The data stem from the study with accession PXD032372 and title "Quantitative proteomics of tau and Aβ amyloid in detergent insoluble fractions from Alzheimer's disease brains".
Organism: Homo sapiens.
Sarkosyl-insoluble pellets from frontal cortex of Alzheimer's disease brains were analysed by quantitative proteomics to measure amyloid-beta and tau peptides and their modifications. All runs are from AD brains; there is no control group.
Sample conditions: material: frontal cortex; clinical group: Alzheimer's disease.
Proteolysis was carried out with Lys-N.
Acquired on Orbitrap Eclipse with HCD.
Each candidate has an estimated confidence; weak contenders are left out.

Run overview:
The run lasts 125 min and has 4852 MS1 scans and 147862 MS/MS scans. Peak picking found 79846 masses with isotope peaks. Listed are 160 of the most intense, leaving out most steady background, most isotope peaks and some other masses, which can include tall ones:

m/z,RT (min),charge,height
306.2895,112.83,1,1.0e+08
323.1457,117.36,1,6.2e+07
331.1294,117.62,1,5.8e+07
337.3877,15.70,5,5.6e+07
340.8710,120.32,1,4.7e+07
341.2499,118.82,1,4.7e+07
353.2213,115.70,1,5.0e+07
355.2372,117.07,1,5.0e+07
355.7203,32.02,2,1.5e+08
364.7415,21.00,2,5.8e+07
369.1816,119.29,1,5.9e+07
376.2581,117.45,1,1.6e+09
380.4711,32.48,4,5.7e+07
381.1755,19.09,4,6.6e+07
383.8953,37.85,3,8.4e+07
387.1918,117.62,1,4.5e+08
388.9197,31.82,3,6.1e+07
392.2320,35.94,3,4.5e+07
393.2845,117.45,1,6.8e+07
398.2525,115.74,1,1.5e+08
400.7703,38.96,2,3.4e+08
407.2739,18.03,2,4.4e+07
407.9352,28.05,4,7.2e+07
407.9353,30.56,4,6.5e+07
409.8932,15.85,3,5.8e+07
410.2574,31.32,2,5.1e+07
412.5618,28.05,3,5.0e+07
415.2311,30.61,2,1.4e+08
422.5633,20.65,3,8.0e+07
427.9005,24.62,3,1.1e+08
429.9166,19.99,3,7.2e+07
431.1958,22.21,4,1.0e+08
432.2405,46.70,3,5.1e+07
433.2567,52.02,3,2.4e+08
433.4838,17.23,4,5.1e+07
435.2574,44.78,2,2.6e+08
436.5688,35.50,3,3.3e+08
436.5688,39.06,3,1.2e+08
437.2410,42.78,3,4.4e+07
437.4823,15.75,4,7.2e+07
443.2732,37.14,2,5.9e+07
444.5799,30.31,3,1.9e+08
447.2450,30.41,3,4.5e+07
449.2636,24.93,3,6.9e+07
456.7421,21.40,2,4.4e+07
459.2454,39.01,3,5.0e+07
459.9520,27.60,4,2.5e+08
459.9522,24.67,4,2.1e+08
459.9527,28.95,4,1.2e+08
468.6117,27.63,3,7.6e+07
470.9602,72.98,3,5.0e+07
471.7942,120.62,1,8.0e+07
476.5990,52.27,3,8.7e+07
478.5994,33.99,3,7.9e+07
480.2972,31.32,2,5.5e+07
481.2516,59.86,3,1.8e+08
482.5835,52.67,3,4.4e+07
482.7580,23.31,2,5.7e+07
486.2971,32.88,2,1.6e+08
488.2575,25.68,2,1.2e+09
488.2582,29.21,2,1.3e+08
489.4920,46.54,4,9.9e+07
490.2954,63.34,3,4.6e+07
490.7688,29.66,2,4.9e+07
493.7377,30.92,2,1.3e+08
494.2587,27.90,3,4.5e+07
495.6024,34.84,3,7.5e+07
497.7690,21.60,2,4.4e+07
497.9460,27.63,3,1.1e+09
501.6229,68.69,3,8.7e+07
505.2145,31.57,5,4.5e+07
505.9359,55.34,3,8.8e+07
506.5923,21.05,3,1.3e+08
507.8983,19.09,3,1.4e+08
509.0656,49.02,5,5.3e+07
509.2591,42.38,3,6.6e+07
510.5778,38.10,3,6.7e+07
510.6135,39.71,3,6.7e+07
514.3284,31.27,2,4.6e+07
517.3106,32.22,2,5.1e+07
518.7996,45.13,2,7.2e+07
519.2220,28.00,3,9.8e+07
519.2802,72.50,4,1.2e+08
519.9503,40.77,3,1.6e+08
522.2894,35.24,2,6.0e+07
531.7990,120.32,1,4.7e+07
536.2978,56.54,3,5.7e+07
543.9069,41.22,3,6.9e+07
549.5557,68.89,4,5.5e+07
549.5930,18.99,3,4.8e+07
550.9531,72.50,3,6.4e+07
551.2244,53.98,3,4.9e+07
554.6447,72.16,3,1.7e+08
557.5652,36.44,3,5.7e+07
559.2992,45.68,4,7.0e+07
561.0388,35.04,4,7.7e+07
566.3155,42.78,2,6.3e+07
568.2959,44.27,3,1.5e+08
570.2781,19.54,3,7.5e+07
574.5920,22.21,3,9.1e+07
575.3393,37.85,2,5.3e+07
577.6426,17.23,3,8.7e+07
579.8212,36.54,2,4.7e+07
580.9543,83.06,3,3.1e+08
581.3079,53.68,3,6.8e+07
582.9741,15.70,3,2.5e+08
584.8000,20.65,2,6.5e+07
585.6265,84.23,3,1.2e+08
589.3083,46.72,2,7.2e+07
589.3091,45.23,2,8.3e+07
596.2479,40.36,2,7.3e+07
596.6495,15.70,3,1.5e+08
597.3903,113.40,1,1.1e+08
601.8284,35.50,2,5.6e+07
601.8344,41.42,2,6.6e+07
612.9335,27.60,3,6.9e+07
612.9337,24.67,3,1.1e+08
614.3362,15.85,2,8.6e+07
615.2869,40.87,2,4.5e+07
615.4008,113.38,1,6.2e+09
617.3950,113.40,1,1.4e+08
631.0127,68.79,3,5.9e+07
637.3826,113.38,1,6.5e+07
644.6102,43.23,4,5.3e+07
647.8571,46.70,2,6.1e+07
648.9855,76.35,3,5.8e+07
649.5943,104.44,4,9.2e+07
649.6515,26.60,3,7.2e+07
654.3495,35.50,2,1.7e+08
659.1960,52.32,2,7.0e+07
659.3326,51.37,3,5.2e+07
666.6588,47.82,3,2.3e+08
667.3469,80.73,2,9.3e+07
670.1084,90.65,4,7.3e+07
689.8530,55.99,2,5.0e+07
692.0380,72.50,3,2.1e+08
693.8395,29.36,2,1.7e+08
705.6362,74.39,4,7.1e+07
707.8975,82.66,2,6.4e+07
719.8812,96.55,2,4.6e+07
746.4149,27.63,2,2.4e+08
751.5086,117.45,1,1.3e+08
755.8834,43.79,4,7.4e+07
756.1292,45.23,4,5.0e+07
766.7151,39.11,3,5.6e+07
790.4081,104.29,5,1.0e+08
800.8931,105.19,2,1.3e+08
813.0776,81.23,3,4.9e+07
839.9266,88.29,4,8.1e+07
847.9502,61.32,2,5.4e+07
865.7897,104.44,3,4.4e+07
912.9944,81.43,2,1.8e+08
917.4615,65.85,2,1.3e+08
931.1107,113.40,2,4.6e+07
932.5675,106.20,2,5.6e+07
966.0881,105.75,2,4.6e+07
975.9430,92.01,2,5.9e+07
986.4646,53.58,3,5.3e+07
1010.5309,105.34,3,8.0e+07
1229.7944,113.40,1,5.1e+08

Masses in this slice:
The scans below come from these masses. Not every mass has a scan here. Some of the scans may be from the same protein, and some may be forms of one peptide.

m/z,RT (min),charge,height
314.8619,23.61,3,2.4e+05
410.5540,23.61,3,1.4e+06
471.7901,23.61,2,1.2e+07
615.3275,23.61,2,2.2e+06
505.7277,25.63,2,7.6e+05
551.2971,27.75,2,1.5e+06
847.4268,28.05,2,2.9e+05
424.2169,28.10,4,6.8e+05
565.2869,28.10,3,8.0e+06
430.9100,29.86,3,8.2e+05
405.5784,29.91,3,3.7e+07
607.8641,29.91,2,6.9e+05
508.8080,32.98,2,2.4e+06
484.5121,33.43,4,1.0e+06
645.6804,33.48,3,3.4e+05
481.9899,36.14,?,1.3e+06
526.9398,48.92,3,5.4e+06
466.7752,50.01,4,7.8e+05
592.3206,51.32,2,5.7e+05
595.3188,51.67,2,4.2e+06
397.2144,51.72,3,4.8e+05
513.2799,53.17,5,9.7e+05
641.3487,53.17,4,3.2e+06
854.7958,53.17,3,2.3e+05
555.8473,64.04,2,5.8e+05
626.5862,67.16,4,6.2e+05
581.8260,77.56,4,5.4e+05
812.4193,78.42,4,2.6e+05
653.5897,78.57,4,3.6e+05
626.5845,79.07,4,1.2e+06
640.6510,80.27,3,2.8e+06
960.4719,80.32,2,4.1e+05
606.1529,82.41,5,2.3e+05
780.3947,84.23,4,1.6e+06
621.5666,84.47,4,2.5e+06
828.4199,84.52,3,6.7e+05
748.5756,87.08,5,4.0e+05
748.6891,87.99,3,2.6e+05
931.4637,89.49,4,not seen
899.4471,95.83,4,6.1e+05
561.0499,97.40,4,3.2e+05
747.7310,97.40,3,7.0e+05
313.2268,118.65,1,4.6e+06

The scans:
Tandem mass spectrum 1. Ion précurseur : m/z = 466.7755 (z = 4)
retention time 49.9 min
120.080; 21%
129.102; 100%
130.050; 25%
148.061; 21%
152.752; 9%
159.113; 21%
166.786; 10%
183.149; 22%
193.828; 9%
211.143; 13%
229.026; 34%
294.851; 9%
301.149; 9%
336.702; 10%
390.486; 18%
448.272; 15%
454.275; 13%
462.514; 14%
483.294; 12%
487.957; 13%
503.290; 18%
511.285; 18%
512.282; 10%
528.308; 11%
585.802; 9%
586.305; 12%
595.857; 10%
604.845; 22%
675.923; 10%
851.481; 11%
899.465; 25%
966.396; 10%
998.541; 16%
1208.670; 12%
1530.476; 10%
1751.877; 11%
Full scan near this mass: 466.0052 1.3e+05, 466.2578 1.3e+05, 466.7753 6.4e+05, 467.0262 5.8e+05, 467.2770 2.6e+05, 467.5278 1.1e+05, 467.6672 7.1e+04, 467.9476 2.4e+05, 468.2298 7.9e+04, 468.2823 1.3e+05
Proposed peptide: KSVNVKPLVTHRFPLE
Reliability: 90%
From: Sorbitol dehydrogenase (SORD, Q00796)
Interpreted peaks:
y1 +E: 148.061
y7: 899.465
y8 +V: 998.541
y10 +PL: 1208.670
y10²⁺: 604.845
b5: 528.308
y1-H2O: 130.050
b5-NH3: 511.285
parent-NH3⁴⁺: 462.514
internal SVN: 301.149
F immonium: 120.080

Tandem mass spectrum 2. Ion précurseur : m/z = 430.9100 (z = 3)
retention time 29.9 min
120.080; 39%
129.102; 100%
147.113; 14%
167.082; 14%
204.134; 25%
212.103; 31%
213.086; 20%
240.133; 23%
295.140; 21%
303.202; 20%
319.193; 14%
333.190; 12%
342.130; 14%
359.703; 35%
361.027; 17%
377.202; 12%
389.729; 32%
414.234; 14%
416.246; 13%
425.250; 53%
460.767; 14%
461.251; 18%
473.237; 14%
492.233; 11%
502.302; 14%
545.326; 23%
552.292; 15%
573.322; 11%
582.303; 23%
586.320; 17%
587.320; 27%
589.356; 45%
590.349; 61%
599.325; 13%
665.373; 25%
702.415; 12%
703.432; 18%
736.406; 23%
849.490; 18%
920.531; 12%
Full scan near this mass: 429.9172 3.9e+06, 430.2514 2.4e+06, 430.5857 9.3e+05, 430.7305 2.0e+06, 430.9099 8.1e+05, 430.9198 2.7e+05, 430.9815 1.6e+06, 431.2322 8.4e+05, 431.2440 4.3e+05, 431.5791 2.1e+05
Proposed peptide: KRANEFLEVGK
Reliability: 99%
From: Eukaryotic translation initiation factor 3 subunit A (EIF3A, Q14152)
Interpreted peaks:
y1 +K: 147.113
y2 +G: 204.134
y3 +V: 303.202
y5 +LE: 545.326
b5: 599.325
y1-H2O: 129.102
y4-H2O: 414.234
b5-NH3: 582.303
F immonium: 120.080

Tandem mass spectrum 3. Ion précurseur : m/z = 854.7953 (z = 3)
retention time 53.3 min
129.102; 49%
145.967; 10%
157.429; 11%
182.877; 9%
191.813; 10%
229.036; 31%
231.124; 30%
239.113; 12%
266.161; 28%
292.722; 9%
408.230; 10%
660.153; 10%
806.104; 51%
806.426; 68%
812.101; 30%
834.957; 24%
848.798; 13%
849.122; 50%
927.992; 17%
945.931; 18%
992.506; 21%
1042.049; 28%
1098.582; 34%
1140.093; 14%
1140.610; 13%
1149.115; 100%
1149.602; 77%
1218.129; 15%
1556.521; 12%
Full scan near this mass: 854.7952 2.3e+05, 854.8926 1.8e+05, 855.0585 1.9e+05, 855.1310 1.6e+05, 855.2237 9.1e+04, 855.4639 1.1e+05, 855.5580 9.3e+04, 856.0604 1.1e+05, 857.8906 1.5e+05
Proposed peptide: KHTLVEADIGIQAERVRGVNASAQ
Reliability: 90%
From: Spectrin beta chain, non-erythrocytic 1 (SPTBN1, Q01082)
Interpreted peaks:
y16²⁺: 834.957
y18²⁺ +AD: 927.992
y19²⁺ +E: 992.506
y20²⁺ +V: 1042.049
y21²⁺ +L: 1098.582
y22²⁺ +T: 1149.115
y23³⁺ +H: 812.101
b2 +KH: 266.161
y22-H2O²⁺: 1140.093
y22-NH3²⁺: 1140.610
parent-H2O³⁺: 848.798
parent-NH3³⁺: 849.122
internal HT: 239.113

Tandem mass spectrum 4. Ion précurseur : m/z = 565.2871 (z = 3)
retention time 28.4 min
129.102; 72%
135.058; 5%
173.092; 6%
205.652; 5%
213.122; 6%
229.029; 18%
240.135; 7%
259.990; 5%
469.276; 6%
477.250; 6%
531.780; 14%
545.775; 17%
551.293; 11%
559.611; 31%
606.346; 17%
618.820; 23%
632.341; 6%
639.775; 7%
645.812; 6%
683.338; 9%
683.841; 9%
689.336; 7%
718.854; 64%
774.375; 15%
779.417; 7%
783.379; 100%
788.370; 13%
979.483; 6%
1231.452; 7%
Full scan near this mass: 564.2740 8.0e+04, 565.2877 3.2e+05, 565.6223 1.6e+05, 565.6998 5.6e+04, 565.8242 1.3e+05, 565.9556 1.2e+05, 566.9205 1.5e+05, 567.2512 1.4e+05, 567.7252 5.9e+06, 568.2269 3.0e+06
Proposed peptide: KEAETRAEFAERSVA
Reliability: 99%
From: Tropomyosin alpha-3 chain (TPM3, P06753) (or a close relative)
Interpreted peaks:
y6: 632.341
y7 +F: 779.417
y9 +AE: 979.483
y11²⁺ +TR: 618.820
y12²⁺ +E: 683.338
y13²⁺ +A: 718.854
y14²⁺ +E: 783.379
y14-H2O²⁺: 774.375
b2-H2O: 240.135
parent-NH3³⁺: 559.611
y12²⁺ isotope: 683.841

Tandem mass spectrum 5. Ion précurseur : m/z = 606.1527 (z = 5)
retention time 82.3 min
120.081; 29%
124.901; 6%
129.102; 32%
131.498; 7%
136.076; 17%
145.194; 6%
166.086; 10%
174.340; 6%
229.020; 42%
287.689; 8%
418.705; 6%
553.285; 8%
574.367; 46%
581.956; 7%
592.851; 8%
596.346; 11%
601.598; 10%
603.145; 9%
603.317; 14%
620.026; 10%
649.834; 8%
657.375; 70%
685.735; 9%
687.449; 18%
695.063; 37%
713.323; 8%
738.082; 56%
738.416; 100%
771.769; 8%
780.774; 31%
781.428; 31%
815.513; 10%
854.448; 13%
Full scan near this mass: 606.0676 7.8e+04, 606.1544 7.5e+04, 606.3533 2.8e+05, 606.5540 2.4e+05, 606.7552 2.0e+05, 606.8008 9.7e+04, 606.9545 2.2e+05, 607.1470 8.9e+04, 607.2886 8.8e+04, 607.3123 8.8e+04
Proposed peptide: KIRERIIYIREQWANLEQLSAIRK
Reliability: 60%
Alternative assignments: other - 40%
From: Spectrin beta chain, non-erythrocytic 1 (SPTBN1, Q01082), if the peptide is right
Interpreted peaks:
y5: 574.367
y5²⁺: 287.689
y6 +L: 687.449
y7 +Q: 815.513
b15³⁺: 657.375
b16³⁺ +L: 695.063
b17³⁺ +E: 738.082
b18³⁺ +Q: 780.774
y1-H2O: 129.102
Y immonium: 136.076
b17³⁺ isotope: 738.416

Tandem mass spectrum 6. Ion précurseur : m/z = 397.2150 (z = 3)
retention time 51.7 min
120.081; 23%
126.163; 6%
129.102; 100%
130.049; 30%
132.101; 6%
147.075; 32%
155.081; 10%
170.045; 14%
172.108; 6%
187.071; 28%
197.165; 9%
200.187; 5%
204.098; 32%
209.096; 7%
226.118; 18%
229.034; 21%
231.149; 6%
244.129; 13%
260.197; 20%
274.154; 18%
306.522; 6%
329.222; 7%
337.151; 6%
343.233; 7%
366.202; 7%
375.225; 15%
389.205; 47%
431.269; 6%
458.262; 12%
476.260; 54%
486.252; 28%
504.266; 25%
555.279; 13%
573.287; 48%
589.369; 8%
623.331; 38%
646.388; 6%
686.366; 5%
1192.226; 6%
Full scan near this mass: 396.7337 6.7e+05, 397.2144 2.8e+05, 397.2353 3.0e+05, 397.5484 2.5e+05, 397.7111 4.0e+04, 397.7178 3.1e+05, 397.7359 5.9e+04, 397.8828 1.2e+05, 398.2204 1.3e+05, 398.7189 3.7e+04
Proposed peptide: KTIDDLEDKL
Reliability: 99%
From: a variant or close relative of Tropomyosin alpha-3 chain (TPM3, P06753)
Interpreted peaks:
y1 +L: 132.101
y2 +K: 260.197
y3 +D: 375.225
y4 +E: 504.266
b3 +KTI: 343.233
b4 +D: 458.262
b5 +D: 573.287
b6 +L: 686.366
y4-H2O: 486.252
b5-H2O: 555.279

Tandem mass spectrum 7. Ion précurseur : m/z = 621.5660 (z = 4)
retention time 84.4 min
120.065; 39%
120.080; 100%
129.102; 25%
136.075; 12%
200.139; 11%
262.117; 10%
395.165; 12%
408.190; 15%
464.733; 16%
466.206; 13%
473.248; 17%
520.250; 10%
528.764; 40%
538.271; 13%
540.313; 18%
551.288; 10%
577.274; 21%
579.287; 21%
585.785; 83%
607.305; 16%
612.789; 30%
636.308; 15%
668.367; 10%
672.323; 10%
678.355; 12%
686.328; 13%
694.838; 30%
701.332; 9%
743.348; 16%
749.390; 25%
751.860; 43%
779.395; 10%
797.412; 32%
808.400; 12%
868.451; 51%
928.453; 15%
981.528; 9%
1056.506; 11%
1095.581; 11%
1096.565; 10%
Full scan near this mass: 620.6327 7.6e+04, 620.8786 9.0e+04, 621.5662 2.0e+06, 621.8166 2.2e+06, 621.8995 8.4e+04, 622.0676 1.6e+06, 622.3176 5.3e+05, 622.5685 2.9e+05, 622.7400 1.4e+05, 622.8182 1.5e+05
Proposed peptide: KSNAHYNLQNAFNLAEQHLGLT
Reliability: 99%
From: Spectrin beta chain, non-erythrocytic 1 (SPTBN1, Q01082)
Interpreted peaks:
y1 +T: 120.065
y5: 540.313
y6 +Q: 668.367
y7 +E: 797.412
y8 +A: 868.451
y9 +L: 981.528
y10 +N: 1095.581
b5: 538.271
b6 +Y: 701.332
b7²⁺ +N: 408.190
b8 +L: 928.453
b8²⁺: 464.733
b9 +Q: 1056.506
b9²⁺: 528.764
b10²⁺ +N: 585.785
b12²⁺ +AF: 694.838
b13²⁺ +N: 751.860
b14²⁺ +L: 808.400
y7-H2O: 779.395
b9-NH3²⁺: 520.250
b10-NH3²⁺: 577.274
b11-NH3²⁺: 612.789
b12-NH3²⁺: 686.328
b13-NH3²⁺: 743.348
internal FN: 262.117
internal EQH: 395.165
internal AEQH: 466.206
F immonium: 120.080
Y immonium: 136.075

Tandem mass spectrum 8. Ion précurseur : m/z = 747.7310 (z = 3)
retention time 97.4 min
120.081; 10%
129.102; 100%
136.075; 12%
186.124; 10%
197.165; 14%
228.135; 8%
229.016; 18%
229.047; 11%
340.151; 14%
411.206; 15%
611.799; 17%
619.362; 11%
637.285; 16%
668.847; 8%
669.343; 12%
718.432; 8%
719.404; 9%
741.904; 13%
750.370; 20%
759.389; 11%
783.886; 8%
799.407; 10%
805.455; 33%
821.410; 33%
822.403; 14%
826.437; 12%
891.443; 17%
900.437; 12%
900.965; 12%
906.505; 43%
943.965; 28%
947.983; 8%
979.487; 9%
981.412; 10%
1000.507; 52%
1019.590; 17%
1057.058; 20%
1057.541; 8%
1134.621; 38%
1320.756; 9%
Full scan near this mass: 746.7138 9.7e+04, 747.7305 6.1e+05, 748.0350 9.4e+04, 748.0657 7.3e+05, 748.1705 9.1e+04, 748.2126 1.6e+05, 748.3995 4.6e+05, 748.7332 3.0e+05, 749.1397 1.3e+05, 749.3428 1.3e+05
Proposed peptide: KILSSDDYGKDLTSVMRLLS
Reliability: 99%
From: Spectrin beta chain, non-erythrocytic 1 (SPTBN1, Q01082)
Interpreted peaks:
y5: 619.362
y6 +V: 718.432
y7 +S: 805.455
y8 +T: 906.505
y9 +L: 1019.590
y10 +D: 1134.621
y13²⁺ +YGK: 741.904
y14²⁺ +D: 799.407
y16²⁺ +SD: 900.437
y17²⁺ +S: 943.965
y18²⁺ +L: 1000.507
y19²⁺ +I: 1057.058
b7: 759.389
b9 +YG: 979.487
b11²⁺ +KD: 611.799
y16-H2O²⁺: 891.443
internal GK: 186.124
Y immonium: 136.075

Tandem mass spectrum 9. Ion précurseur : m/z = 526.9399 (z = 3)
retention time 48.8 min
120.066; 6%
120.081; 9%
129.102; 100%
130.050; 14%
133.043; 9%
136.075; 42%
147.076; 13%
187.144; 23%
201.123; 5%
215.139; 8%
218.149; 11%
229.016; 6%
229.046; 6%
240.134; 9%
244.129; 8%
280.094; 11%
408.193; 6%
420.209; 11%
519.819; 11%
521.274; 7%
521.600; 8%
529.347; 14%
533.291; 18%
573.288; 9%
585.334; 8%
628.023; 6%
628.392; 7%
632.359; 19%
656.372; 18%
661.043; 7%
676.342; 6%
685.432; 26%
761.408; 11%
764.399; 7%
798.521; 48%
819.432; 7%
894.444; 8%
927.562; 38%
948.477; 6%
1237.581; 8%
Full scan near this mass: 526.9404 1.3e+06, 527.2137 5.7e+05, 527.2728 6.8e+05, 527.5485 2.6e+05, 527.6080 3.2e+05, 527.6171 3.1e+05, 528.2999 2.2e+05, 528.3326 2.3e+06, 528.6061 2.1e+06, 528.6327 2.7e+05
Against scan 6, this peptide measures about 389.17 Da heavier. The peaks in common include scan 6's b5. Shifted by that mass: that scan's y1 to 521.274 (y4 here), y3 to 764.399 (y6 here).
Proposed peptide: KTIDDLEDKLKC[+57.0215]T
Reliability: 90%
From: a variant or close relative of Tropomyosin alpha-3 chain (TPM3, P06753)
Interpreted peaks:
y1 +T: 120.066
y2 +C[+57.0215]: 280.094
y3 +K: 408.193
y4 +L: 521.274
y6 +DK: 764.399
b5: 573.288
C(cam) immonium: 133.043

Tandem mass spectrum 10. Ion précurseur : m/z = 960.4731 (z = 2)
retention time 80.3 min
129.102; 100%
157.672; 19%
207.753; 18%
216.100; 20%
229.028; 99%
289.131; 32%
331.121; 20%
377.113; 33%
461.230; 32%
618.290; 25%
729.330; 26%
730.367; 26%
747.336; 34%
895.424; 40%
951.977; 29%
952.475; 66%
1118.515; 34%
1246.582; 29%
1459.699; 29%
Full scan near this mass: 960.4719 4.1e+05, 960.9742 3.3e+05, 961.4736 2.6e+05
Proposed peptide: KC[+57.0215]SELEEELKNVTNNL
Reliability: 90%
From: Tropomyosin alpha-3 chain (TPM3, P06753)
Interpreted peaks:
y4: 461.230
b2 +KC[+57.0215]: 289.131
b5 +SEL: 618.290
b6 +E: 747.336
b9 +EEL: 1118.515
b10 +K: 1246.582
b12 +NV: 1459.699
b12²⁺: 730.367
b6-H2O: 729.330
parent-NH3²⁺: 951.977
internal C[+57.0215]SE: 377.113

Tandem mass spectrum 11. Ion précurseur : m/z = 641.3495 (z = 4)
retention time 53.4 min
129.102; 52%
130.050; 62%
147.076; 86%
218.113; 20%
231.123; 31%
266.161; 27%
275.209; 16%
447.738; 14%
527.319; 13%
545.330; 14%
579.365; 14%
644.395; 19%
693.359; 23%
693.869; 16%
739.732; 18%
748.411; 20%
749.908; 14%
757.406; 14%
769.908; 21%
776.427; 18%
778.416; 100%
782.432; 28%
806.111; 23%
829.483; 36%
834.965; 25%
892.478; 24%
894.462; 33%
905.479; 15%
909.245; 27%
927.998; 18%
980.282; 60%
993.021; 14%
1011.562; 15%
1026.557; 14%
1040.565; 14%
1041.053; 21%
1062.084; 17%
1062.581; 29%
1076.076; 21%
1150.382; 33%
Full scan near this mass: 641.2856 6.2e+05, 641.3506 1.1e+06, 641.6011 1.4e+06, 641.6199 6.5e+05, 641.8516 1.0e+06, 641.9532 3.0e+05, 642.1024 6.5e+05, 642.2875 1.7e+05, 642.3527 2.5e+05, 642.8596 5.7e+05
The same neutral mass as scan 3, in a different charge state and at about the same time. The peaks in common include that scan's b2, y16²⁺ and y18²⁺.
Proposed peptide: KHTLVEADIGIQAERVRGVNASAQ
Reliability: 90%
From: Spectrin beta chain, non-erythrocytic 1 (SPTBN1, Q01082)
Interpreted peaks:
y1 +Q: 147.076
y2 +A: 218.113
y13²⁺: 693.359
y14²⁺ +I: 749.908
y15²⁺ +G: 778.416
y16²⁺ +I: 834.965
y17²⁺ +D: 892.478
y18²⁺ +A: 927.998
b2 +KH: 266.161
b5 +TLV: 579.365
b8 +EAD: 894.462
b8²⁺: 447.738
b22³⁺: 782.432
b23³⁺ +A: 806.111
y1-NH3: 130.050
y10-NH3: 1040.565
y15-NH3²⁺: 769.908

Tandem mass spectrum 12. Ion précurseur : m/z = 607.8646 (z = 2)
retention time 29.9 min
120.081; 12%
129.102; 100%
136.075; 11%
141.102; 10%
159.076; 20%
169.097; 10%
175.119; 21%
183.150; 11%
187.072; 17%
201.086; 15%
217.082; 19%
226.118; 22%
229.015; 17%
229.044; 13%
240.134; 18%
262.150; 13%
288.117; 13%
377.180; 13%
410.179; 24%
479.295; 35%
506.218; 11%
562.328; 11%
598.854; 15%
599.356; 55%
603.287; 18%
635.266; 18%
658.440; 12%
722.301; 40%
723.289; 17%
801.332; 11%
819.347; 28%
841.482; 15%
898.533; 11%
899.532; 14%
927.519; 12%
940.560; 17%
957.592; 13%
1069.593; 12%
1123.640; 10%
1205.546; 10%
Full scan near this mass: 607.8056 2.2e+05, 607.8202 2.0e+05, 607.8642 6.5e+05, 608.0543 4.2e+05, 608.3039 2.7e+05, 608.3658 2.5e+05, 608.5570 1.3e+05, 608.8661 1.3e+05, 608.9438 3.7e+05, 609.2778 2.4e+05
Proposed peptide: KEVAELTRLR
Reliability: 90%
From: Spectrin beta chain, non-erythrocytic 1 (SPTBN1, Q01082)
Interpreted peaks:
y1 +R: 175.119
y5: 658.440
y8 +VAE: 957.592
y8²⁺: 479.295
b8: 927.519
y7-NH3: 841.482
y8-NH3: 940.560
y9-NH3: 1069.593
b2-H2O: 240.134
a8: 899.532
parent-H2O²⁺: 598.854
parent-NH3²⁺: 599.356
Looks chimeric with: KKLIAGAESPQPASGSSPSEEDRS, 4+, precursor 607.80. Ions: y2 262.150, y3 377.180, y4 506.218, y5 635.266, y7 819.347, b9 898.533, b11 1123.640

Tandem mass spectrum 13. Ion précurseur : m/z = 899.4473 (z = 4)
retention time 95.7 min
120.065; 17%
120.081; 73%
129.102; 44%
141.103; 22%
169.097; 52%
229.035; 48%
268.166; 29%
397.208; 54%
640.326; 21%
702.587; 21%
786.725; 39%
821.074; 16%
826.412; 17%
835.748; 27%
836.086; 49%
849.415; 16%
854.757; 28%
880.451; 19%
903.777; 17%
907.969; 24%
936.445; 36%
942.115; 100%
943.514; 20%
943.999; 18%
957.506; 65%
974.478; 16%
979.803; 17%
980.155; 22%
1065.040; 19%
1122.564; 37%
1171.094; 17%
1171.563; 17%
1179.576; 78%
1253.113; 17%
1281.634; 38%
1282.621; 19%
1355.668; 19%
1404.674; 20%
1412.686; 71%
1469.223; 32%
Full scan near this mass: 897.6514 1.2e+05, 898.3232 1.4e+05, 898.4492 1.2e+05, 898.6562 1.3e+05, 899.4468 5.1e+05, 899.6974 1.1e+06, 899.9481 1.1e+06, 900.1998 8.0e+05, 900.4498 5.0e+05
Proposed peptide: KAAMRETWLSENQRLVSQDNFGFDLPAVEAAT
Reliability: 90%
From: Spectrin beta chain, non-erythrocytic 1 (SPTBN1, Q01082)
Interpreted peaks:
y1 +T: 120.065
b8: 974.478
b15²⁺: 907.969
b16²⁺ +V: 957.506
b18²⁺ +SQ: 1065.040
b19²⁺ +D: 1122.564
b20²⁺ +N: 1179.576
b20³⁺: 786.725
b21²⁺ +F: 1253.113
b21³⁺: 835.748
b22²⁺ +G: 1281.634
b22³⁺: 854.757
b23³⁺ +F: 903.777
b24²⁺ +D: 1412.686
b24³⁺: 942.115
b25²⁺ +L: 1469.223
b25³⁺: 979.803
y7-H2O: 640.326
internal PA-CO: 141.103
internal PA: 169.097
internal PAV: 268.166
internal DLPA: 397.208
F immonium: 120.081
b21³⁺ isotope: 836.086

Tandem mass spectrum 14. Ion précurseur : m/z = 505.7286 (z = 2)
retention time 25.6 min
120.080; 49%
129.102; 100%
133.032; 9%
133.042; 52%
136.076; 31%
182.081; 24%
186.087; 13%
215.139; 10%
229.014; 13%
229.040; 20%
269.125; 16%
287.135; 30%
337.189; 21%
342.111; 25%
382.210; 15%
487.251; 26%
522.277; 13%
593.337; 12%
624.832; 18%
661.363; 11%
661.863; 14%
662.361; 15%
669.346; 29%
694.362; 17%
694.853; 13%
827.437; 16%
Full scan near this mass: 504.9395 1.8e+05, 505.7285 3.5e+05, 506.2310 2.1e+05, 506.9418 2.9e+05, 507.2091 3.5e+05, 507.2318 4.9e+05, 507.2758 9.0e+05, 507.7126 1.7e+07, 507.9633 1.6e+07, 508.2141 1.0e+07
Proposed peptide: KHNAAFC[+57.0215]Y
Reliability: 90%
From: Sorbitol dehydrogenase (SORD, Q00796)
Interpreted peaks:
y1 +Y: 182.081
y2 +C[+57.0215]: 342.111
b5: 522.277
b6 +F: 669.346
F immonium: 120.080
C(cam) immonium: 133.042
Y immonium: 136.076

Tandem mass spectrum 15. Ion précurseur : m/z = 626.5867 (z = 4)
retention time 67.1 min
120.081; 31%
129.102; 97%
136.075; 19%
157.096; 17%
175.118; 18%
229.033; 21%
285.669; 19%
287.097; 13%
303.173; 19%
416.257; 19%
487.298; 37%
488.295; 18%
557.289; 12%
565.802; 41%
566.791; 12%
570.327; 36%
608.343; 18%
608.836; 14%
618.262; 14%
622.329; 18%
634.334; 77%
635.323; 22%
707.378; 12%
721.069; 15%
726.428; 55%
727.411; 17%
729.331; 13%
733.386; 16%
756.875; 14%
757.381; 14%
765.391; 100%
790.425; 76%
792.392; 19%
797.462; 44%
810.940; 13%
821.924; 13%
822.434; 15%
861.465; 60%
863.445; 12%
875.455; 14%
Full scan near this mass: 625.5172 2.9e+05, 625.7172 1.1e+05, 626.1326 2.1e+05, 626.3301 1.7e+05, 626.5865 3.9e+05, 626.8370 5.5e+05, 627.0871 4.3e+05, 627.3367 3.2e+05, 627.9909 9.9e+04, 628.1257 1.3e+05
Proposed peptide: KTKVIESTQDLGNDLAGVM[+15.9949]ALQR
Reliability: 90%
From: Spectrin beta chain, non-erythrocytic 1 (SPTBN1, Q01082)
Interpreted peaks:
y1 +R: 175.118
y2 +Q: 303.173
y3 +L: 416.257
y4 +A: 487.298
y5 +M[+15.9949]: 634.334
y6 +V: 733.386
y7 +G: 790.425
y8 +A: 861.465
b10²⁺: 565.802
b14²⁺: 765.391
b15²⁺ +L: 821.924
y8-CH4SO: 797.462
b10-NH3²⁺: 557.289
b14-NH3²⁺: 756.875
parent-NH3⁴⁺: 622.329
internal GV-CO: 129.102
internal GV: 157.096
internal GND: 287.097
b14-NH3²⁺ isotope: 757.381

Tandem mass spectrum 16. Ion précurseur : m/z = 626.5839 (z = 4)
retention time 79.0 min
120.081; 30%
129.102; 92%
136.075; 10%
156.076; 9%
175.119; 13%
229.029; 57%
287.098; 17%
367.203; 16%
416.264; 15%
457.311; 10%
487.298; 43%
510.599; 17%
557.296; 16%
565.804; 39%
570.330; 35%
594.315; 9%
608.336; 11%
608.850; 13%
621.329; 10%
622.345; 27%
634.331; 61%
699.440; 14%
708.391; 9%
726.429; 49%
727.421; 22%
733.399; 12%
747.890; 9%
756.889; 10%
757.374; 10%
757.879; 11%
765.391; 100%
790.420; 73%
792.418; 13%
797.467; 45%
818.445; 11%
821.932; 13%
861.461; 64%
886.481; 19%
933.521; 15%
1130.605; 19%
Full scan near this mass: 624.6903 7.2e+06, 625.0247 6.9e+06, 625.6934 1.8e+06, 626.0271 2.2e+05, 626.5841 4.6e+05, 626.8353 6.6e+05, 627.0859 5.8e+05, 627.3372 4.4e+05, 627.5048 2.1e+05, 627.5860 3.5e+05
Same precursor as scan 15, but 12 min later. Recurring here: that scan's b15²⁺, y1, y3, y4, y5, y6, y7 and y8.
Proposed peptide: KTKVIESTQDLGNDLAGVM[+15.9949]ALQR
Reliability: 99%
From: Spectrin beta chain, non-erythrocytic 1 (SPTBN1, Q01082)
Interpreted peaks:
y1 +R: 175.119
y3 +LQ: 416.264
y4 +A: 487.298
y5 +M[+15.9949]: 634.331
y6 +V: 733.399
y6²⁺: 367.203
y7 +G: 790.420
y8 +A: 861.461
y22³⁺: 792.418
b4: 457.311
b6 +IE: 699.440
b10: 1130.605
b10²⁺: 565.804
b11²⁺ +L: 622.345
b14²⁺ +GND: 765.391
b14³⁺: 510.599
b15²⁺ +L: 821.932
y5-CH4SO: 570.330
b10-NH3²⁺: 557.296
b14-NH3²⁺: 756.889
internal GND: 287.098

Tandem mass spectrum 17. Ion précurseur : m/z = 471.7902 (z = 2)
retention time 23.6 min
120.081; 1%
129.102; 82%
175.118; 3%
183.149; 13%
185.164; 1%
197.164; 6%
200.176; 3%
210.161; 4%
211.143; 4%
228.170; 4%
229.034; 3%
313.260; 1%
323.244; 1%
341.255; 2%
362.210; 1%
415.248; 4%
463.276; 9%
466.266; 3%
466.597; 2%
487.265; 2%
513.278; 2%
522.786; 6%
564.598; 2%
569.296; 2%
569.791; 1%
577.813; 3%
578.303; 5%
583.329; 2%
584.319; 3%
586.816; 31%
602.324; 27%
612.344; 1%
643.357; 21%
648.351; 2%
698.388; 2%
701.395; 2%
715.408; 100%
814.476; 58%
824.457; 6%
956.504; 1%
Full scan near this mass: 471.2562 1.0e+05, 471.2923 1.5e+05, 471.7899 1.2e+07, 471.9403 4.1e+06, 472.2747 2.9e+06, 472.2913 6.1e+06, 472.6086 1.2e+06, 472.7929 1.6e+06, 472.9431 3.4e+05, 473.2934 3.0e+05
Proposed peptide: KVIENRAL
Reliability: 85%
Alternative assignments: other - 15%
From: Tropomyosin alpha-3 chain (TPM3, P06753)
Interpreted peaks:
y5: 602.324
y6 +I: 715.408
y7 +V: 814.476
b2 +KV: 228.170
b3 +I: 341.255
y5-H2O: 584.319
y6-NH3: 698.388
b2-H2O: 210.161
b2-NH3: 211.143
b3-H2O: 323.244
b6-NH3²⁺: 362.210
a2: 200.176
a3: 313.260
parent-NH3²⁺: 463.276
internal IENR: 513.278

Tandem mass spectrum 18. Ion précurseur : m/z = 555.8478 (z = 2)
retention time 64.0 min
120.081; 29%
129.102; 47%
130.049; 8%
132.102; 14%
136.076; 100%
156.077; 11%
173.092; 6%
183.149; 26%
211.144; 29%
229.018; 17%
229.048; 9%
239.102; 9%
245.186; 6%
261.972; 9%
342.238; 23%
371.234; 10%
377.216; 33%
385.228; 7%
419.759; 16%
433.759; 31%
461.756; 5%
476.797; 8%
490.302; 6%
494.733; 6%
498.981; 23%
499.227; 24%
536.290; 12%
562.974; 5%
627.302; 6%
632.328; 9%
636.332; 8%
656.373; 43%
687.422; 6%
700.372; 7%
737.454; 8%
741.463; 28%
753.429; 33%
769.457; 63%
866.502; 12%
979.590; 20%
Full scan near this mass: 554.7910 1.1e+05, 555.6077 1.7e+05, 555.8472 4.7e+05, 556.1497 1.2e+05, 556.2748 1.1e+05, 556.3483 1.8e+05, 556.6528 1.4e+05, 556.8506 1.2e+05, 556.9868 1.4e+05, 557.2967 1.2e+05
Proposed peptide: KRLEEIPLI
Reliability: 90%
From: Eukaryotic translation initiation factor 3 subunit A (EIF3A, Q14152)
Interpreted peaks:
y1 +I: 132.102
y2 +L: 245.186
y3 +P: 342.238
b5: 656.373
b6 +I: 769.457
b6²⁺: 385.228
b7 +P: 866.502
b7²⁺: 433.759
b8 +L: 979.590
b8²⁺: 490.302
a6: 741.463

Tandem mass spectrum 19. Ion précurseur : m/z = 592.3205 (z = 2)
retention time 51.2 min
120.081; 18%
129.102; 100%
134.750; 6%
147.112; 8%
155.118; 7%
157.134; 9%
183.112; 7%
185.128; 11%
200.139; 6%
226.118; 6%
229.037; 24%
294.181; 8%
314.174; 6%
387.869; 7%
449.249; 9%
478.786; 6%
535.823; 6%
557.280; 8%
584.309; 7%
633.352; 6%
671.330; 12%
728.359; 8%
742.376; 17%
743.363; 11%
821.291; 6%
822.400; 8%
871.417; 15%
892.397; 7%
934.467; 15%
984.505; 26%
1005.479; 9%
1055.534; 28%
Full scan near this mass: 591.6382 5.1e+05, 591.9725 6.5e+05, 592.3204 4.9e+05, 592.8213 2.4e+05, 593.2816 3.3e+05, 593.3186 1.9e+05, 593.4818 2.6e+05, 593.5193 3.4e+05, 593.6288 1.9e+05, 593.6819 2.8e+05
Proposed peptide: KALEAFETFK
Reliability: 99%
From: Sorbitol dehydrogenase (SORD, Q00796)
Interpreted peaks:
y1 +K: 147.112
y2 +F: 294.181
y6: 742.376
y7 +E: 871.417
y8 +L: 984.505
y9 +A: 1055.534
b2 +KA: 200.139
y1-H2O: 129.102
b2-NH3: 183.112
F immonium: 120.081

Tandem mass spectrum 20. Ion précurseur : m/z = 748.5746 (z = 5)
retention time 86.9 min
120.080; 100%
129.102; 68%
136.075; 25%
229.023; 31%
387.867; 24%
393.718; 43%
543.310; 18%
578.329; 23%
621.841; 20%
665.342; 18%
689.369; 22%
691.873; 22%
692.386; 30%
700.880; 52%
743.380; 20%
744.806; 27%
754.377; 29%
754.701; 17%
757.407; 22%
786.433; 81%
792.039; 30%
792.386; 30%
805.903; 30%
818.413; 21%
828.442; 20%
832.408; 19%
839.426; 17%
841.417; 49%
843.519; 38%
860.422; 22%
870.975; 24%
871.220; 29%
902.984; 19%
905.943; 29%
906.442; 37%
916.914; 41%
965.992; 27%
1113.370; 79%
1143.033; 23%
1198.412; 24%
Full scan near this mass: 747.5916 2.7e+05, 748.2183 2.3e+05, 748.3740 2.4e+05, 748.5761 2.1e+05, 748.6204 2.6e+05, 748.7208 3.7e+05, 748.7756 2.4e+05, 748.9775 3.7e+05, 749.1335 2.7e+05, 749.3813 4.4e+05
Proposed peptide: KAAM[+15.9949]RETWLSENQRLVSQDNFGFDLPAVEAATK
Reliability: 60%
Alternative assignments: other - 40%
From: Spectrin beta chain, non-erythrocytic 1 (SPTBN1, Q01082), if the peptide is right
Interpreted peaks:
y7: 689.369
y8 +P: 786.433
y8²⁺: 393.718
y1-H2O: 129.102
F immonium: 120.080

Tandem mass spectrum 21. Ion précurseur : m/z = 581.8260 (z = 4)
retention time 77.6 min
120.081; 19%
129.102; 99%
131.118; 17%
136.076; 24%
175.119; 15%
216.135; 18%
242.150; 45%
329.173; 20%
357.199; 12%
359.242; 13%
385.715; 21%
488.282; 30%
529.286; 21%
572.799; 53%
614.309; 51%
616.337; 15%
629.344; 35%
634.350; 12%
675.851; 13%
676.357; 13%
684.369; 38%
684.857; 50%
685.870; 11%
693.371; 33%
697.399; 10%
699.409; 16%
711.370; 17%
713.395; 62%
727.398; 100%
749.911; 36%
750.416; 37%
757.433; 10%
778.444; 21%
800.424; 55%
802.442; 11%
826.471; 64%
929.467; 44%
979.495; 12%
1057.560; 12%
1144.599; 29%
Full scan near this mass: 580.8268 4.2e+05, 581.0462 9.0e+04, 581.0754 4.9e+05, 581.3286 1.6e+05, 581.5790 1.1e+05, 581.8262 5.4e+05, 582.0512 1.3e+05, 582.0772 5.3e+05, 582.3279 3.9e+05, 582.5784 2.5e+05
Proposed peptide: KEIGADLVLQISKESPQEIAR
Reliability: 99%
From: Sorbitol dehydrogenase (SORD, Q00796)
Interpreted peaks:
y1 +R: 175.119
y3 +IA: 359.242
y4 +E: 488.282
y5 +Q: 616.337
y6 +P: 713.395
y6²⁺: 357.199
y7 +S: 800.424
y8 +E: 929.467
y9 +K: 1057.560
y9²⁺: 529.286
y10 +S: 1144.599
y10²⁺: 572.799
y11²⁺ +I: 629.344
y12²⁺ +Q: 693.371
y13²⁺ +L: 749.911
b6: 614.309
b7 +L: 727.398
b8 +V: 826.471
y12-H2O²⁺: 684.369
y12-NH3²⁺: 684.857
internal SK: 216.135
internal LQ: 242.150
y13²⁺ isotope: 750.416

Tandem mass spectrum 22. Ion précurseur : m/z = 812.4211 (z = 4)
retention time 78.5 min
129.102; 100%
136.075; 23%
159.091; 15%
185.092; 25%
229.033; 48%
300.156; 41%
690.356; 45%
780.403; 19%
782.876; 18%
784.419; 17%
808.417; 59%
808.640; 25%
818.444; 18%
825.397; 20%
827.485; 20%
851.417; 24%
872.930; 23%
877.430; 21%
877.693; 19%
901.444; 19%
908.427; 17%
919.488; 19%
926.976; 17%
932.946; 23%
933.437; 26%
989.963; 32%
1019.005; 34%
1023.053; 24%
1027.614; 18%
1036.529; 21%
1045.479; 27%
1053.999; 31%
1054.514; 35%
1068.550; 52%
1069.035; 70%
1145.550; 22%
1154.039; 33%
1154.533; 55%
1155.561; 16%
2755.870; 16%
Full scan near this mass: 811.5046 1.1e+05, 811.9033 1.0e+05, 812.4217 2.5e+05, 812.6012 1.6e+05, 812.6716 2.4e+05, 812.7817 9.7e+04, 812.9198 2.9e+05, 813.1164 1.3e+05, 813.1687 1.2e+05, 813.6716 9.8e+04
Proposed peptide: KKDALLSALSIQNYHLEC[+57.0215]NETKSWIRE
Reliability: 90%
From: Spectrin beta chain, non-erythrocytic 1 (SPTBN1, Q01082)
Interpreted peaks:
y5: 690.356
y6 +K: 818.444
y7 +T: 919.488
y12²⁺: 782.876
y13²⁺ +H: 851.417
y14²⁺ +Y: 932.946
y15²⁺ +N: 989.963
y16²⁺ +Q: 1053.999
y18²⁺ +SI: 1154.039
b2²⁺ +KK: 129.102
b8: 827.485
b10 +LS: 1027.614
y9-NH3: 1145.550
y16-NH3²⁺: 1045.479
b20-H2O²⁺: 1155.561
internal DAL: 300.156
Y immonium: 136.075
W immonium: 159.091
y18²⁺ isotope: 1154.533

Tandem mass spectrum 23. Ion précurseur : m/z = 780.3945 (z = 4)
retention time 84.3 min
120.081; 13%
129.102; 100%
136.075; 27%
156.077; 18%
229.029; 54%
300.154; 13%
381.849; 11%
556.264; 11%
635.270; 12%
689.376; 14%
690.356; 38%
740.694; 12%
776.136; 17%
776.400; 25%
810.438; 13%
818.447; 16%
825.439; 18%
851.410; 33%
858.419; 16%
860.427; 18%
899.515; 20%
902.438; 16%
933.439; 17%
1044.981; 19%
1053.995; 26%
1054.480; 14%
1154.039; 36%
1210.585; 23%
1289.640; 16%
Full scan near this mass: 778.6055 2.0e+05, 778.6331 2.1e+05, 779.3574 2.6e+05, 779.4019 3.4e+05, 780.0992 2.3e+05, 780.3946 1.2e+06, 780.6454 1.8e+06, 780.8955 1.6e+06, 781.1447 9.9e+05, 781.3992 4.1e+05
Relative to scan 22, the neutral mass is about 128.11 Da lighter. The peaks in common include scan 22's y5, y6, y13²⁺, y16²⁺ and y18²⁺. Moved by the same mass: that scan's b10 to 899.515 (b9 here).
Proposed peptide: KDALLSALSIQNYHLEC[+57.0215]NETKSWIRE
Reliability: 90%
From: Spectrin beta chain, non-erythrocytic 1 (SPTBN1, Q01082)
Interpreted peaks:
y5: 690.356
y6 +K: 818.447
y13²⁺: 851.410
y16²⁺ +QNY: 1053.995
y17³⁺ +I: 740.694
y18²⁺ +S: 1154.039
y19²⁺ +L: 1210.585
y21²⁺ +SA: 1289.640
b9: 899.515
y16-H2O²⁺: 1044.981
b15-H2O²⁺: 825.439
parent-NH3⁴⁺: 776.136
internal DAL: 300.154
Y immonium: 136.075

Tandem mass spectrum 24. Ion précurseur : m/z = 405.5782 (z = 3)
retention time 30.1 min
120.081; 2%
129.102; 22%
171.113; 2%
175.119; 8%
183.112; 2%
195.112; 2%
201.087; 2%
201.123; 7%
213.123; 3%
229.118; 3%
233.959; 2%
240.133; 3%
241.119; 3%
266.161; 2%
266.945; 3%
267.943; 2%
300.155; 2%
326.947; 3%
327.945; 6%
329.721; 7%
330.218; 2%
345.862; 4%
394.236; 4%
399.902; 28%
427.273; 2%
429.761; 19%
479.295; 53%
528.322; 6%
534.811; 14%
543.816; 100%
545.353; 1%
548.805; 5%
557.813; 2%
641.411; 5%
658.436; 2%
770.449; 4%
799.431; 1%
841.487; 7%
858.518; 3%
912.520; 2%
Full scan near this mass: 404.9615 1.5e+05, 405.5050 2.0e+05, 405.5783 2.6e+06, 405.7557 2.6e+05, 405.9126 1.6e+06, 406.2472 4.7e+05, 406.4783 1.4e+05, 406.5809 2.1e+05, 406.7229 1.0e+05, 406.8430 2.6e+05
The same neutral mass as scan 12, at another charge and at about the same time. Recurring here: scan 12's y1, y5 and y8²⁺.
Proposed peptide: KEVAELTRLR
Reliability: 99%
From: Spectrin beta chain, non-erythrocytic 1 (SPTBN1, Q01082)
Interpreted peaks:
y1 +R: 175.119
y4 +TRL: 545.353
y5 +L: 658.436
y5²⁺: 329.721
y7 +AE: 858.518
y7²⁺: 429.761
y8²⁺ +V: 479.295
y9²⁺ +E: 543.816
y3-NH3: 427.273
y4-NH3: 528.322
y5-NH3: 641.411
y6-NH3: 770.449
y7-NH3: 841.487
y9-H2O²⁺: 534.811
b2-H2O: 240.133
b2-NH3: 241.119
parent-NH3³⁺: 399.902
internal VA: 171.113
internal AE: 201.087
internal EV-CO: 201.123
internal EV: 229.118
internal EVA: 300.155

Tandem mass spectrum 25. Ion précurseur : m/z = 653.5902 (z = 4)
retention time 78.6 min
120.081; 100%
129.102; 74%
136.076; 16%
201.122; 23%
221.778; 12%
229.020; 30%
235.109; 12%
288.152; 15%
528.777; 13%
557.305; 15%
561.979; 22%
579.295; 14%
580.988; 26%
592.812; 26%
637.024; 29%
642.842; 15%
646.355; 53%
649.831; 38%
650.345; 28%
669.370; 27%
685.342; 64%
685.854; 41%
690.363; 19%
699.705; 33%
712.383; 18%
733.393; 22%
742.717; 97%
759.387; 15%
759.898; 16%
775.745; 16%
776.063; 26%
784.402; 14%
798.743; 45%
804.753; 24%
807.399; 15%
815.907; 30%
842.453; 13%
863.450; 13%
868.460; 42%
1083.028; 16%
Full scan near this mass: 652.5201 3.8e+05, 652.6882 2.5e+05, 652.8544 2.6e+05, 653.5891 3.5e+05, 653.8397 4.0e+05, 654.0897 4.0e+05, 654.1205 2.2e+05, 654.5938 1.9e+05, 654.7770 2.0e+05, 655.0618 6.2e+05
Against scan 7, this peptide measures about 128.10 Da heavier. Recurring here: that scan's y8. Shifted by that mass, divided by the ion's charge: that scan's b8²⁺ to 528.777 (b9²⁺ here), b9²⁺ to 592.812 (b10²⁺ here), b10²⁺ to 649.831 (b11²⁺ here), b13²⁺ to 815.907 (b14²⁺ here).
Proposed peptide: KKSNAHYNLQNAFNLAEQHLGLT
Reliability: 90%
From: Spectrin beta chain, non-erythrocytic 1 (SPTBN1, Q01082)
Interpreted peaks:
y8: 868.460
b2²⁺ +KK: 129.102
b9²⁺: 528.777
b10²⁺ +Q: 592.812
b11²⁺ +N: 649.831
b12²⁺ +A: 685.342
b14²⁺ +FN: 815.907
b14-NH3²⁺: 807.399
b15-H2O²⁺: 863.450
F immonium: 120.081
Y immonium: 136.076

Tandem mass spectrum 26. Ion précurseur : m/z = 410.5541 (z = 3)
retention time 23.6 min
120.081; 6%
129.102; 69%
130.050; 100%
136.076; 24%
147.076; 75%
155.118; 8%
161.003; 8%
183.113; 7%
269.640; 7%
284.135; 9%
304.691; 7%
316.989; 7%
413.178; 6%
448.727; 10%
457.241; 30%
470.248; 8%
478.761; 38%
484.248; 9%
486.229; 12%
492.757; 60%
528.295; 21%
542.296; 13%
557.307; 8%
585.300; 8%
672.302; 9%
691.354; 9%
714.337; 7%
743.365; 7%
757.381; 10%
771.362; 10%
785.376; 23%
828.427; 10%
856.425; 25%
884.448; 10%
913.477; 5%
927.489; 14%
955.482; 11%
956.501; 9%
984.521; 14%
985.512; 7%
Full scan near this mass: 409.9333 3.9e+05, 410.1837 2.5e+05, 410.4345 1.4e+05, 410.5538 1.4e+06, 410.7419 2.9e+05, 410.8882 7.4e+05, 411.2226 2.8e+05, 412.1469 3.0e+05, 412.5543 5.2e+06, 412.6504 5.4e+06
Proposed peptide: KALADEREAVQ
Reliability: 90%
From: Spectrin beta chain, non-erythrocytic 1 (SPTBN1, Q01082) (or a close relative)
Interpreted peaks:
y1 +Q: 147.076
b8: 913.477
b8²⁺: 457.241
b9 +A: 984.521
b9²⁺: 492.757
b10²⁺ +V: 542.296
y1-NH3: 130.050
y5-NH3: 585.300
y6-NH3: 714.337
b2-NH3: 183.113
b8-NH3²⁺: 448.727
b9-NH3²⁺: 484.248
internal EREA: 486.229

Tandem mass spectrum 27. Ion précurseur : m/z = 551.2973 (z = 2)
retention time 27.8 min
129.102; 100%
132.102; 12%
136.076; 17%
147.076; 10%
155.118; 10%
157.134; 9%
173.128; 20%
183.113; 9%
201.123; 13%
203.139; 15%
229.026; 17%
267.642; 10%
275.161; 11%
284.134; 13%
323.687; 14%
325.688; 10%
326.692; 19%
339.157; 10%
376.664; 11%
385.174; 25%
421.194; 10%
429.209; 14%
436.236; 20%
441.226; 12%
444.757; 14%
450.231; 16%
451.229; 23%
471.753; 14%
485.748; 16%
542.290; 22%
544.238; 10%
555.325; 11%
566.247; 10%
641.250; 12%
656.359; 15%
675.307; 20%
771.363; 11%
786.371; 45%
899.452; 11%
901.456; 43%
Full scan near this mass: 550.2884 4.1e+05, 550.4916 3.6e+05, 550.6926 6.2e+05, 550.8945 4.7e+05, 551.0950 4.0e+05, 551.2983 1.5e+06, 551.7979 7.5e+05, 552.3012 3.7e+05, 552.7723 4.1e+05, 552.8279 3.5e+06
Proposed peptide: KANDDNKIAL
Reliability: 99%
From: Catenin delta-2 (CTNND2, Q9UQB3)
Interpreted peaks:
y1 +L: 132.102
y2 +A: 203.139
b4: 429.209
b5 +D: 544.238
b7 +NK: 786.371
b8 +I: 899.452
b8²⁺: 450.231
b9²⁺ +A: 485.748
y6-NH3: 656.359
b2-NH3: 183.113
b6-NH3: 641.250
b7-NH3²⁺: 385.174
b8-H2O²⁺: 441.226
parent-H2O²⁺: 542.290

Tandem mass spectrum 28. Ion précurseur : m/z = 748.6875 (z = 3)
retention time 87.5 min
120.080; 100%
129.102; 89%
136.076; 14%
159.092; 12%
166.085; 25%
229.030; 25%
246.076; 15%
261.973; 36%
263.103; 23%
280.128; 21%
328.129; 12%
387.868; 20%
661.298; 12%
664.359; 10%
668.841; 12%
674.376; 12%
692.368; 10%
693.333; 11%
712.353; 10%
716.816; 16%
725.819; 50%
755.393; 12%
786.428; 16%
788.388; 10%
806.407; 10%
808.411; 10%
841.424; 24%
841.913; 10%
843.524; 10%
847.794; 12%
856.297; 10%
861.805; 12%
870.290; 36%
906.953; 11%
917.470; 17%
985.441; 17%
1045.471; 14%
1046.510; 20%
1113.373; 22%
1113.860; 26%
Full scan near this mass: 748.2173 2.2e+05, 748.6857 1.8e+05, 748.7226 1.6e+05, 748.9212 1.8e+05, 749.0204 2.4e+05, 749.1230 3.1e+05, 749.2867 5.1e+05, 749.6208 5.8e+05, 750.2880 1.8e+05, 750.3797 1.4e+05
Proposed peptide: KFFWEMAEEEGWIREKE
Reliability: 60%
Alternative assignments: other - 40%
From: Spectrin beta chain, non-erythrocytic 1 (SPTBN1, Q01082), if the peptide is right
Interpreted peaks:
y5: 674.376
y7 +GW: 917.470
y8 +E: 1046.510
F immonium: 120.080
W immonium: 159.092

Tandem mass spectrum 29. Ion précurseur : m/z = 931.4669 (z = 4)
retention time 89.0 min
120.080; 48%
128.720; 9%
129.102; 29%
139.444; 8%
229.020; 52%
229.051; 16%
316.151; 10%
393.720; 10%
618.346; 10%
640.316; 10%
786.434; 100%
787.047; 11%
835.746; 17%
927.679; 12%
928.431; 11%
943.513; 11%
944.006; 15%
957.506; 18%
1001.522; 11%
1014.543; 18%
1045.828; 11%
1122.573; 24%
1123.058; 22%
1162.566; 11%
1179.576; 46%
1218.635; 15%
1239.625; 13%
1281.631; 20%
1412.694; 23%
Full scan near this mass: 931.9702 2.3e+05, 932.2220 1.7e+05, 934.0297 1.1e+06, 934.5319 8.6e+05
Against scan 13, the neutral mass is about 128.08 Da heavier. Shared peaks include scan 13's b16²⁺, b19²⁺, b20²⁺, b21³⁺, b22²⁺ and b24²⁺.
Proposed peptide: KAAMRETWLSENQRLVSQDNFGFDLPAVEAATK
Reliability: 90%
From: Spectrin beta chain, non-erythrocytic 1 (SPTBN1, Q01082)
Interpreted peaks:
y6: 618.346
y8 +PA: 786.434
y8²⁺: 393.720
y10 +DL: 1014.543
y12 +GF: 1218.635
b16²⁺: 957.506
b19²⁺ +SQD: 1122.573
b20²⁺ +N: 1179.576
b21³⁺ +F: 835.746
b22²⁺ +G: 1281.631
b24²⁺ +FD: 1412.694
y1-H2O: 129.102
F immonium: 120.080

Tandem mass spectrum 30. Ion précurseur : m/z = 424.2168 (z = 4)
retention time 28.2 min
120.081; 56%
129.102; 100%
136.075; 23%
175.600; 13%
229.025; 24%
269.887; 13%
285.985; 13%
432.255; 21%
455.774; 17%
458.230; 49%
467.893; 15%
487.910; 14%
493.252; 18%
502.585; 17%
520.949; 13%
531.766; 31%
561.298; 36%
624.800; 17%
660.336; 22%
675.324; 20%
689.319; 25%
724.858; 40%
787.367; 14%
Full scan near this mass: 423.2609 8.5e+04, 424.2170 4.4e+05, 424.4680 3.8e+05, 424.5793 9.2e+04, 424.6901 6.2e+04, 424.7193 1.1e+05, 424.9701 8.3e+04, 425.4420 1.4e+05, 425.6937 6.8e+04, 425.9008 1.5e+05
Proposed peptide: KEAETRAEFAERSVA
Reliability: 90%
From: Tropomyosin alpha-3 chain (TPM3, P06753) (or a close relative)
Interpreted peaks:
y4: 432.255
y5 +E: 561.298
b4: 458.230
b9²⁺: 531.766
b13³⁺: 502.585
F immonium: 120.081

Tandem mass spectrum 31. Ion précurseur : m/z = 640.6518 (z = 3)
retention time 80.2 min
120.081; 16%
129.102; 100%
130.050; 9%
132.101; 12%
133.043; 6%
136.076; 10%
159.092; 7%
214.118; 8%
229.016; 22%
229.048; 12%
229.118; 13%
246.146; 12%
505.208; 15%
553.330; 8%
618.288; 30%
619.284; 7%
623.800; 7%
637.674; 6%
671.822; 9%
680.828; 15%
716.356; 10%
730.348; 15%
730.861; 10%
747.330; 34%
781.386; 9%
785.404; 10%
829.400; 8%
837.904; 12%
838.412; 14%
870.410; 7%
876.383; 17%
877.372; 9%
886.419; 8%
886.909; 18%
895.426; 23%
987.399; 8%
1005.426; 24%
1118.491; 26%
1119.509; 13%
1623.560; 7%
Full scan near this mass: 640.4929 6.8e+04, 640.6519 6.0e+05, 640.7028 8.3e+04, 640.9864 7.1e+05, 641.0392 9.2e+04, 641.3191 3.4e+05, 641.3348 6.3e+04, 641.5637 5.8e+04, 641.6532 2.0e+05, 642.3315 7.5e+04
The same neutral mass as scan 10, at another charge and at about the same time. Recurring here: scan 10's b5, b6 and b9.
Proposed peptide: KC[+57.0215]SELEEELKNVTNNL
Reliability: 99%
From: Tropomyosin alpha-3 chain (TPM3, P06753)
Interpreted peaks:
y1 +L: 132.101
y2 +N: 246.146
b4: 505.208
b5 +L: 618.288
b6 +E: 747.330
b7 +E: 876.383
b8 +E: 1005.426
b9 +L: 1118.491
b10²⁺ +K: 623.800
b11²⁺ +N: 680.828
b12²⁺ +V: 730.348
b14²⁺ +TN: 837.904
y2-NH3: 229.118
y7-NH3: 785.404
b8-H2O: 987.399
b11-H2O²⁺: 671.822
b14-NH3²⁺: 829.400
b15-NH3²⁺: 886.419
internal NV: 214.118
C(cam) immonium: 133.043
b14²⁺ isotope: 838.412

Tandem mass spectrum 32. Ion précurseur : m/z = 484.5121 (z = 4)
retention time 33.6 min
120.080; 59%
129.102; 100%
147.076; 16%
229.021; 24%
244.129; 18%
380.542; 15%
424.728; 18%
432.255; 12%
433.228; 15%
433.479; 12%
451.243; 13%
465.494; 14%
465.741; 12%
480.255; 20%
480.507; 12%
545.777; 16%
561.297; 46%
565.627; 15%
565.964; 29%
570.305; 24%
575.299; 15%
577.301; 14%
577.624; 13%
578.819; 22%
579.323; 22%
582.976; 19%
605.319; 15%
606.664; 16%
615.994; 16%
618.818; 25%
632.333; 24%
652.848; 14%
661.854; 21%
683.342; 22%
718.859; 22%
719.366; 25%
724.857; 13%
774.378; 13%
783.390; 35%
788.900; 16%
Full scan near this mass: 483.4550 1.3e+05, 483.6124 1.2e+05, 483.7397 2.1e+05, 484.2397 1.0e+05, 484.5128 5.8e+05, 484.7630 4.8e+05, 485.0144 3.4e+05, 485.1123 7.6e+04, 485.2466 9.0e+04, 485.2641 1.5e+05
Compared with scan 4, this peptide measures about 241.18 Da heavier. Shared peaks include scan 4's y6, y11²⁺, y12²⁺, y13²⁺ and y14²⁺.
Proposed peptide: KLKEAETRAEFAERSVA
Reliability: 99%
From: Tropomyosin alpha-3 chain (TPM3, P06753) (or a close relative)
Interpreted peaks:
y4: 432.255
y5 +E: 561.297
y6 +A: 632.333
y11²⁺: 618.818
y12²⁺ +E: 683.342
y13²⁺ +A: 718.859
y14²⁺ +E: 783.390
b10²⁺: 578.819
b15³⁺: 582.976
b16³⁺ +V: 615.994
y14-H2O²⁺: 774.378
b10-NH3²⁺: 570.305
parent-NH3⁴⁺: 480.255
F immonium: 120.080
parent-NH3⁴⁺ isotope: 480.507
b10²⁺ isotope: 579.323
y13²⁺ isotope: 719.366

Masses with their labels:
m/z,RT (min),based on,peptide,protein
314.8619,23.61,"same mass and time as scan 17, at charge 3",KVIENRAL,TPM3
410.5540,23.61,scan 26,KALADEREAVQ,SPTBN1 (or a close relative)
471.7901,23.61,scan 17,KVIENRAL,TPM3
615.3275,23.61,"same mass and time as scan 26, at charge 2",KALADEREAVQ,SPTBN1 (or a close relative)
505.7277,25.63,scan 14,KHNAAFC[+57.0215]Y,SORD
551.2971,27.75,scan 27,KANDDNKIAL,CTNND2
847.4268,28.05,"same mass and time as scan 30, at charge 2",KEAETRAEFAERSVA,TPM3 (or a close relative)
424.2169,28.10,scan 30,KEAETRAEFAERSVA,TPM3 (or a close relative)
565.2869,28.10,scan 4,KEAETRAEFAERSVA,TPM3 (or a close relative)
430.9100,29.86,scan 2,KRANEFLEVGK,EIF3A
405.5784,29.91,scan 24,KEVAELTRLR,SPTBN1
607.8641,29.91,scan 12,KEVAELTRLR,SPTBN1
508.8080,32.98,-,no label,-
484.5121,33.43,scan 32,KLKEAETRAEFAERSVA,TPM3 (or a close relative)
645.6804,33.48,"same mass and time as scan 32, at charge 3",KLKEAETRAEFAERSVA,TPM3 (or a close relative)
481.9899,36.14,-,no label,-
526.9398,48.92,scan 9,KTIDDLEDKLKC[+57.0215]T,a variant or close relative of TPM3
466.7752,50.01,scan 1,KSVNVKPLVTHRFPLE,SORD
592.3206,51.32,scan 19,KALEAFETFK,SORD
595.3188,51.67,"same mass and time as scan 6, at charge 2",KTIDDLEDKL,a variant or close relative of TPM3
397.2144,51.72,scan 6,KTIDDLEDKL,a variant or close relative of TPM3
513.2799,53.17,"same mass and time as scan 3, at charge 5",KHTLVEADIGIQAERVRGVNASAQ,SPTBN1
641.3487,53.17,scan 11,KHTLVEADIGIQAERVRGVNASAQ,SPTBN1
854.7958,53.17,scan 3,KHTLVEADIGIQAERVRGVNASAQ,SPTBN1
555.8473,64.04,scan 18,KRLEEIPLI,EIF3A
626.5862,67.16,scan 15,KTKVIESTQDLGNDLAGVM[+15.9949]ALQR,SPTBN1
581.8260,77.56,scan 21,KEIGADLVLQISKESPQEIAR,SORD
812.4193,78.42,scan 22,KKDALLSALSIQNYHLEC[+57.0215]NETKSWIRE,SPTBN1
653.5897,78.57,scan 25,KKSNAHYNLQNAFNLAEQHLGLT,SPTBN1
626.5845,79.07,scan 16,KTKVIESTQDLGNDLAGVM[+15.9949]ALQR,SPTBN1
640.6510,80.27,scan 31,KC[+57.0215]SELEEELKNVTNNL,TPM3
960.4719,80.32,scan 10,KC[+57.0215]SELEEELKNVTNNL,TPM3
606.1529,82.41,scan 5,KIRERIIYIREQWANLEQLSAIRK (uncertain),"SPTBN1, if the peptide is right"
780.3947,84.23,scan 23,KDALLSALSIQNYHLEC[+57.0215]NETKSWIRE,SPTBN1
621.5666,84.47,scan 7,KSNAHYNLQNAFNLAEQHLGLT,SPTBN1
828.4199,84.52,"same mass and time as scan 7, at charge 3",KSNAHYNLQNAFNLAEQHLGLT,SPTBN1
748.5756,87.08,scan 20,KAAM[+15.9949]RETWLSENQRLVSQDNFGFDLPAVEAATK (uncertain),"SPTBN1, if the peptide is right"
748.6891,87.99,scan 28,KFFWEMAEEEGWIREKE (uncertain),"SPTBN1, if the peptide is right"
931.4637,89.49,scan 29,KAAMRETWLSENQRLVSQDNFGFDLPAVEAATK,SPTBN1
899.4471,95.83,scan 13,KAAMRETWLSENQRLVSQDNFGFDLPAVEAAT,SPTBN1
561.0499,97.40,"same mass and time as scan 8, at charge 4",KILSSDDYGKDLTSVMRLLS,SPTBN1
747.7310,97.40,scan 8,KILSSDDYGKDLTSVMRLLS,SPTBN1
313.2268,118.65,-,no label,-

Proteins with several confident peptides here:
- Scans 1, 14, 19 and 21: 4 peptides of Sorbitol dehydrogenase (SORD, Q00796). These scans cover residues 134-141, 214-234 and 314-339 of its 357 residues.
- Scans 2 and 18: 2 peptides of Eukaryotic translation initiation factor 3 subunit A (EIF3A, Q14152). These scans cover residues 13-23 and 702-710 of its 1382 residues.
- Scans 3, 7, 8, 11, 12, 13, 15, 16, 22, 23, 24, 25, 26 and 29: 11 peptides of Spectrin beta chain, non-erythrocytic 1 (SPTBN1, Q01082). These scans cover residues 46-56, 226-248, 430-462, 569-592, 659-678, 832-841 and 947-996 of its 2364 residues. 1 of the peptides could also come from a close relative. Scans 5, 20 and 28 may belong here too.
- Scans 4, 6, 9, 10, 17, 30, 31 and 32: 6 peptides of Tropomyosin alpha-3 chain (TPM3, P06753) or of its close relatives.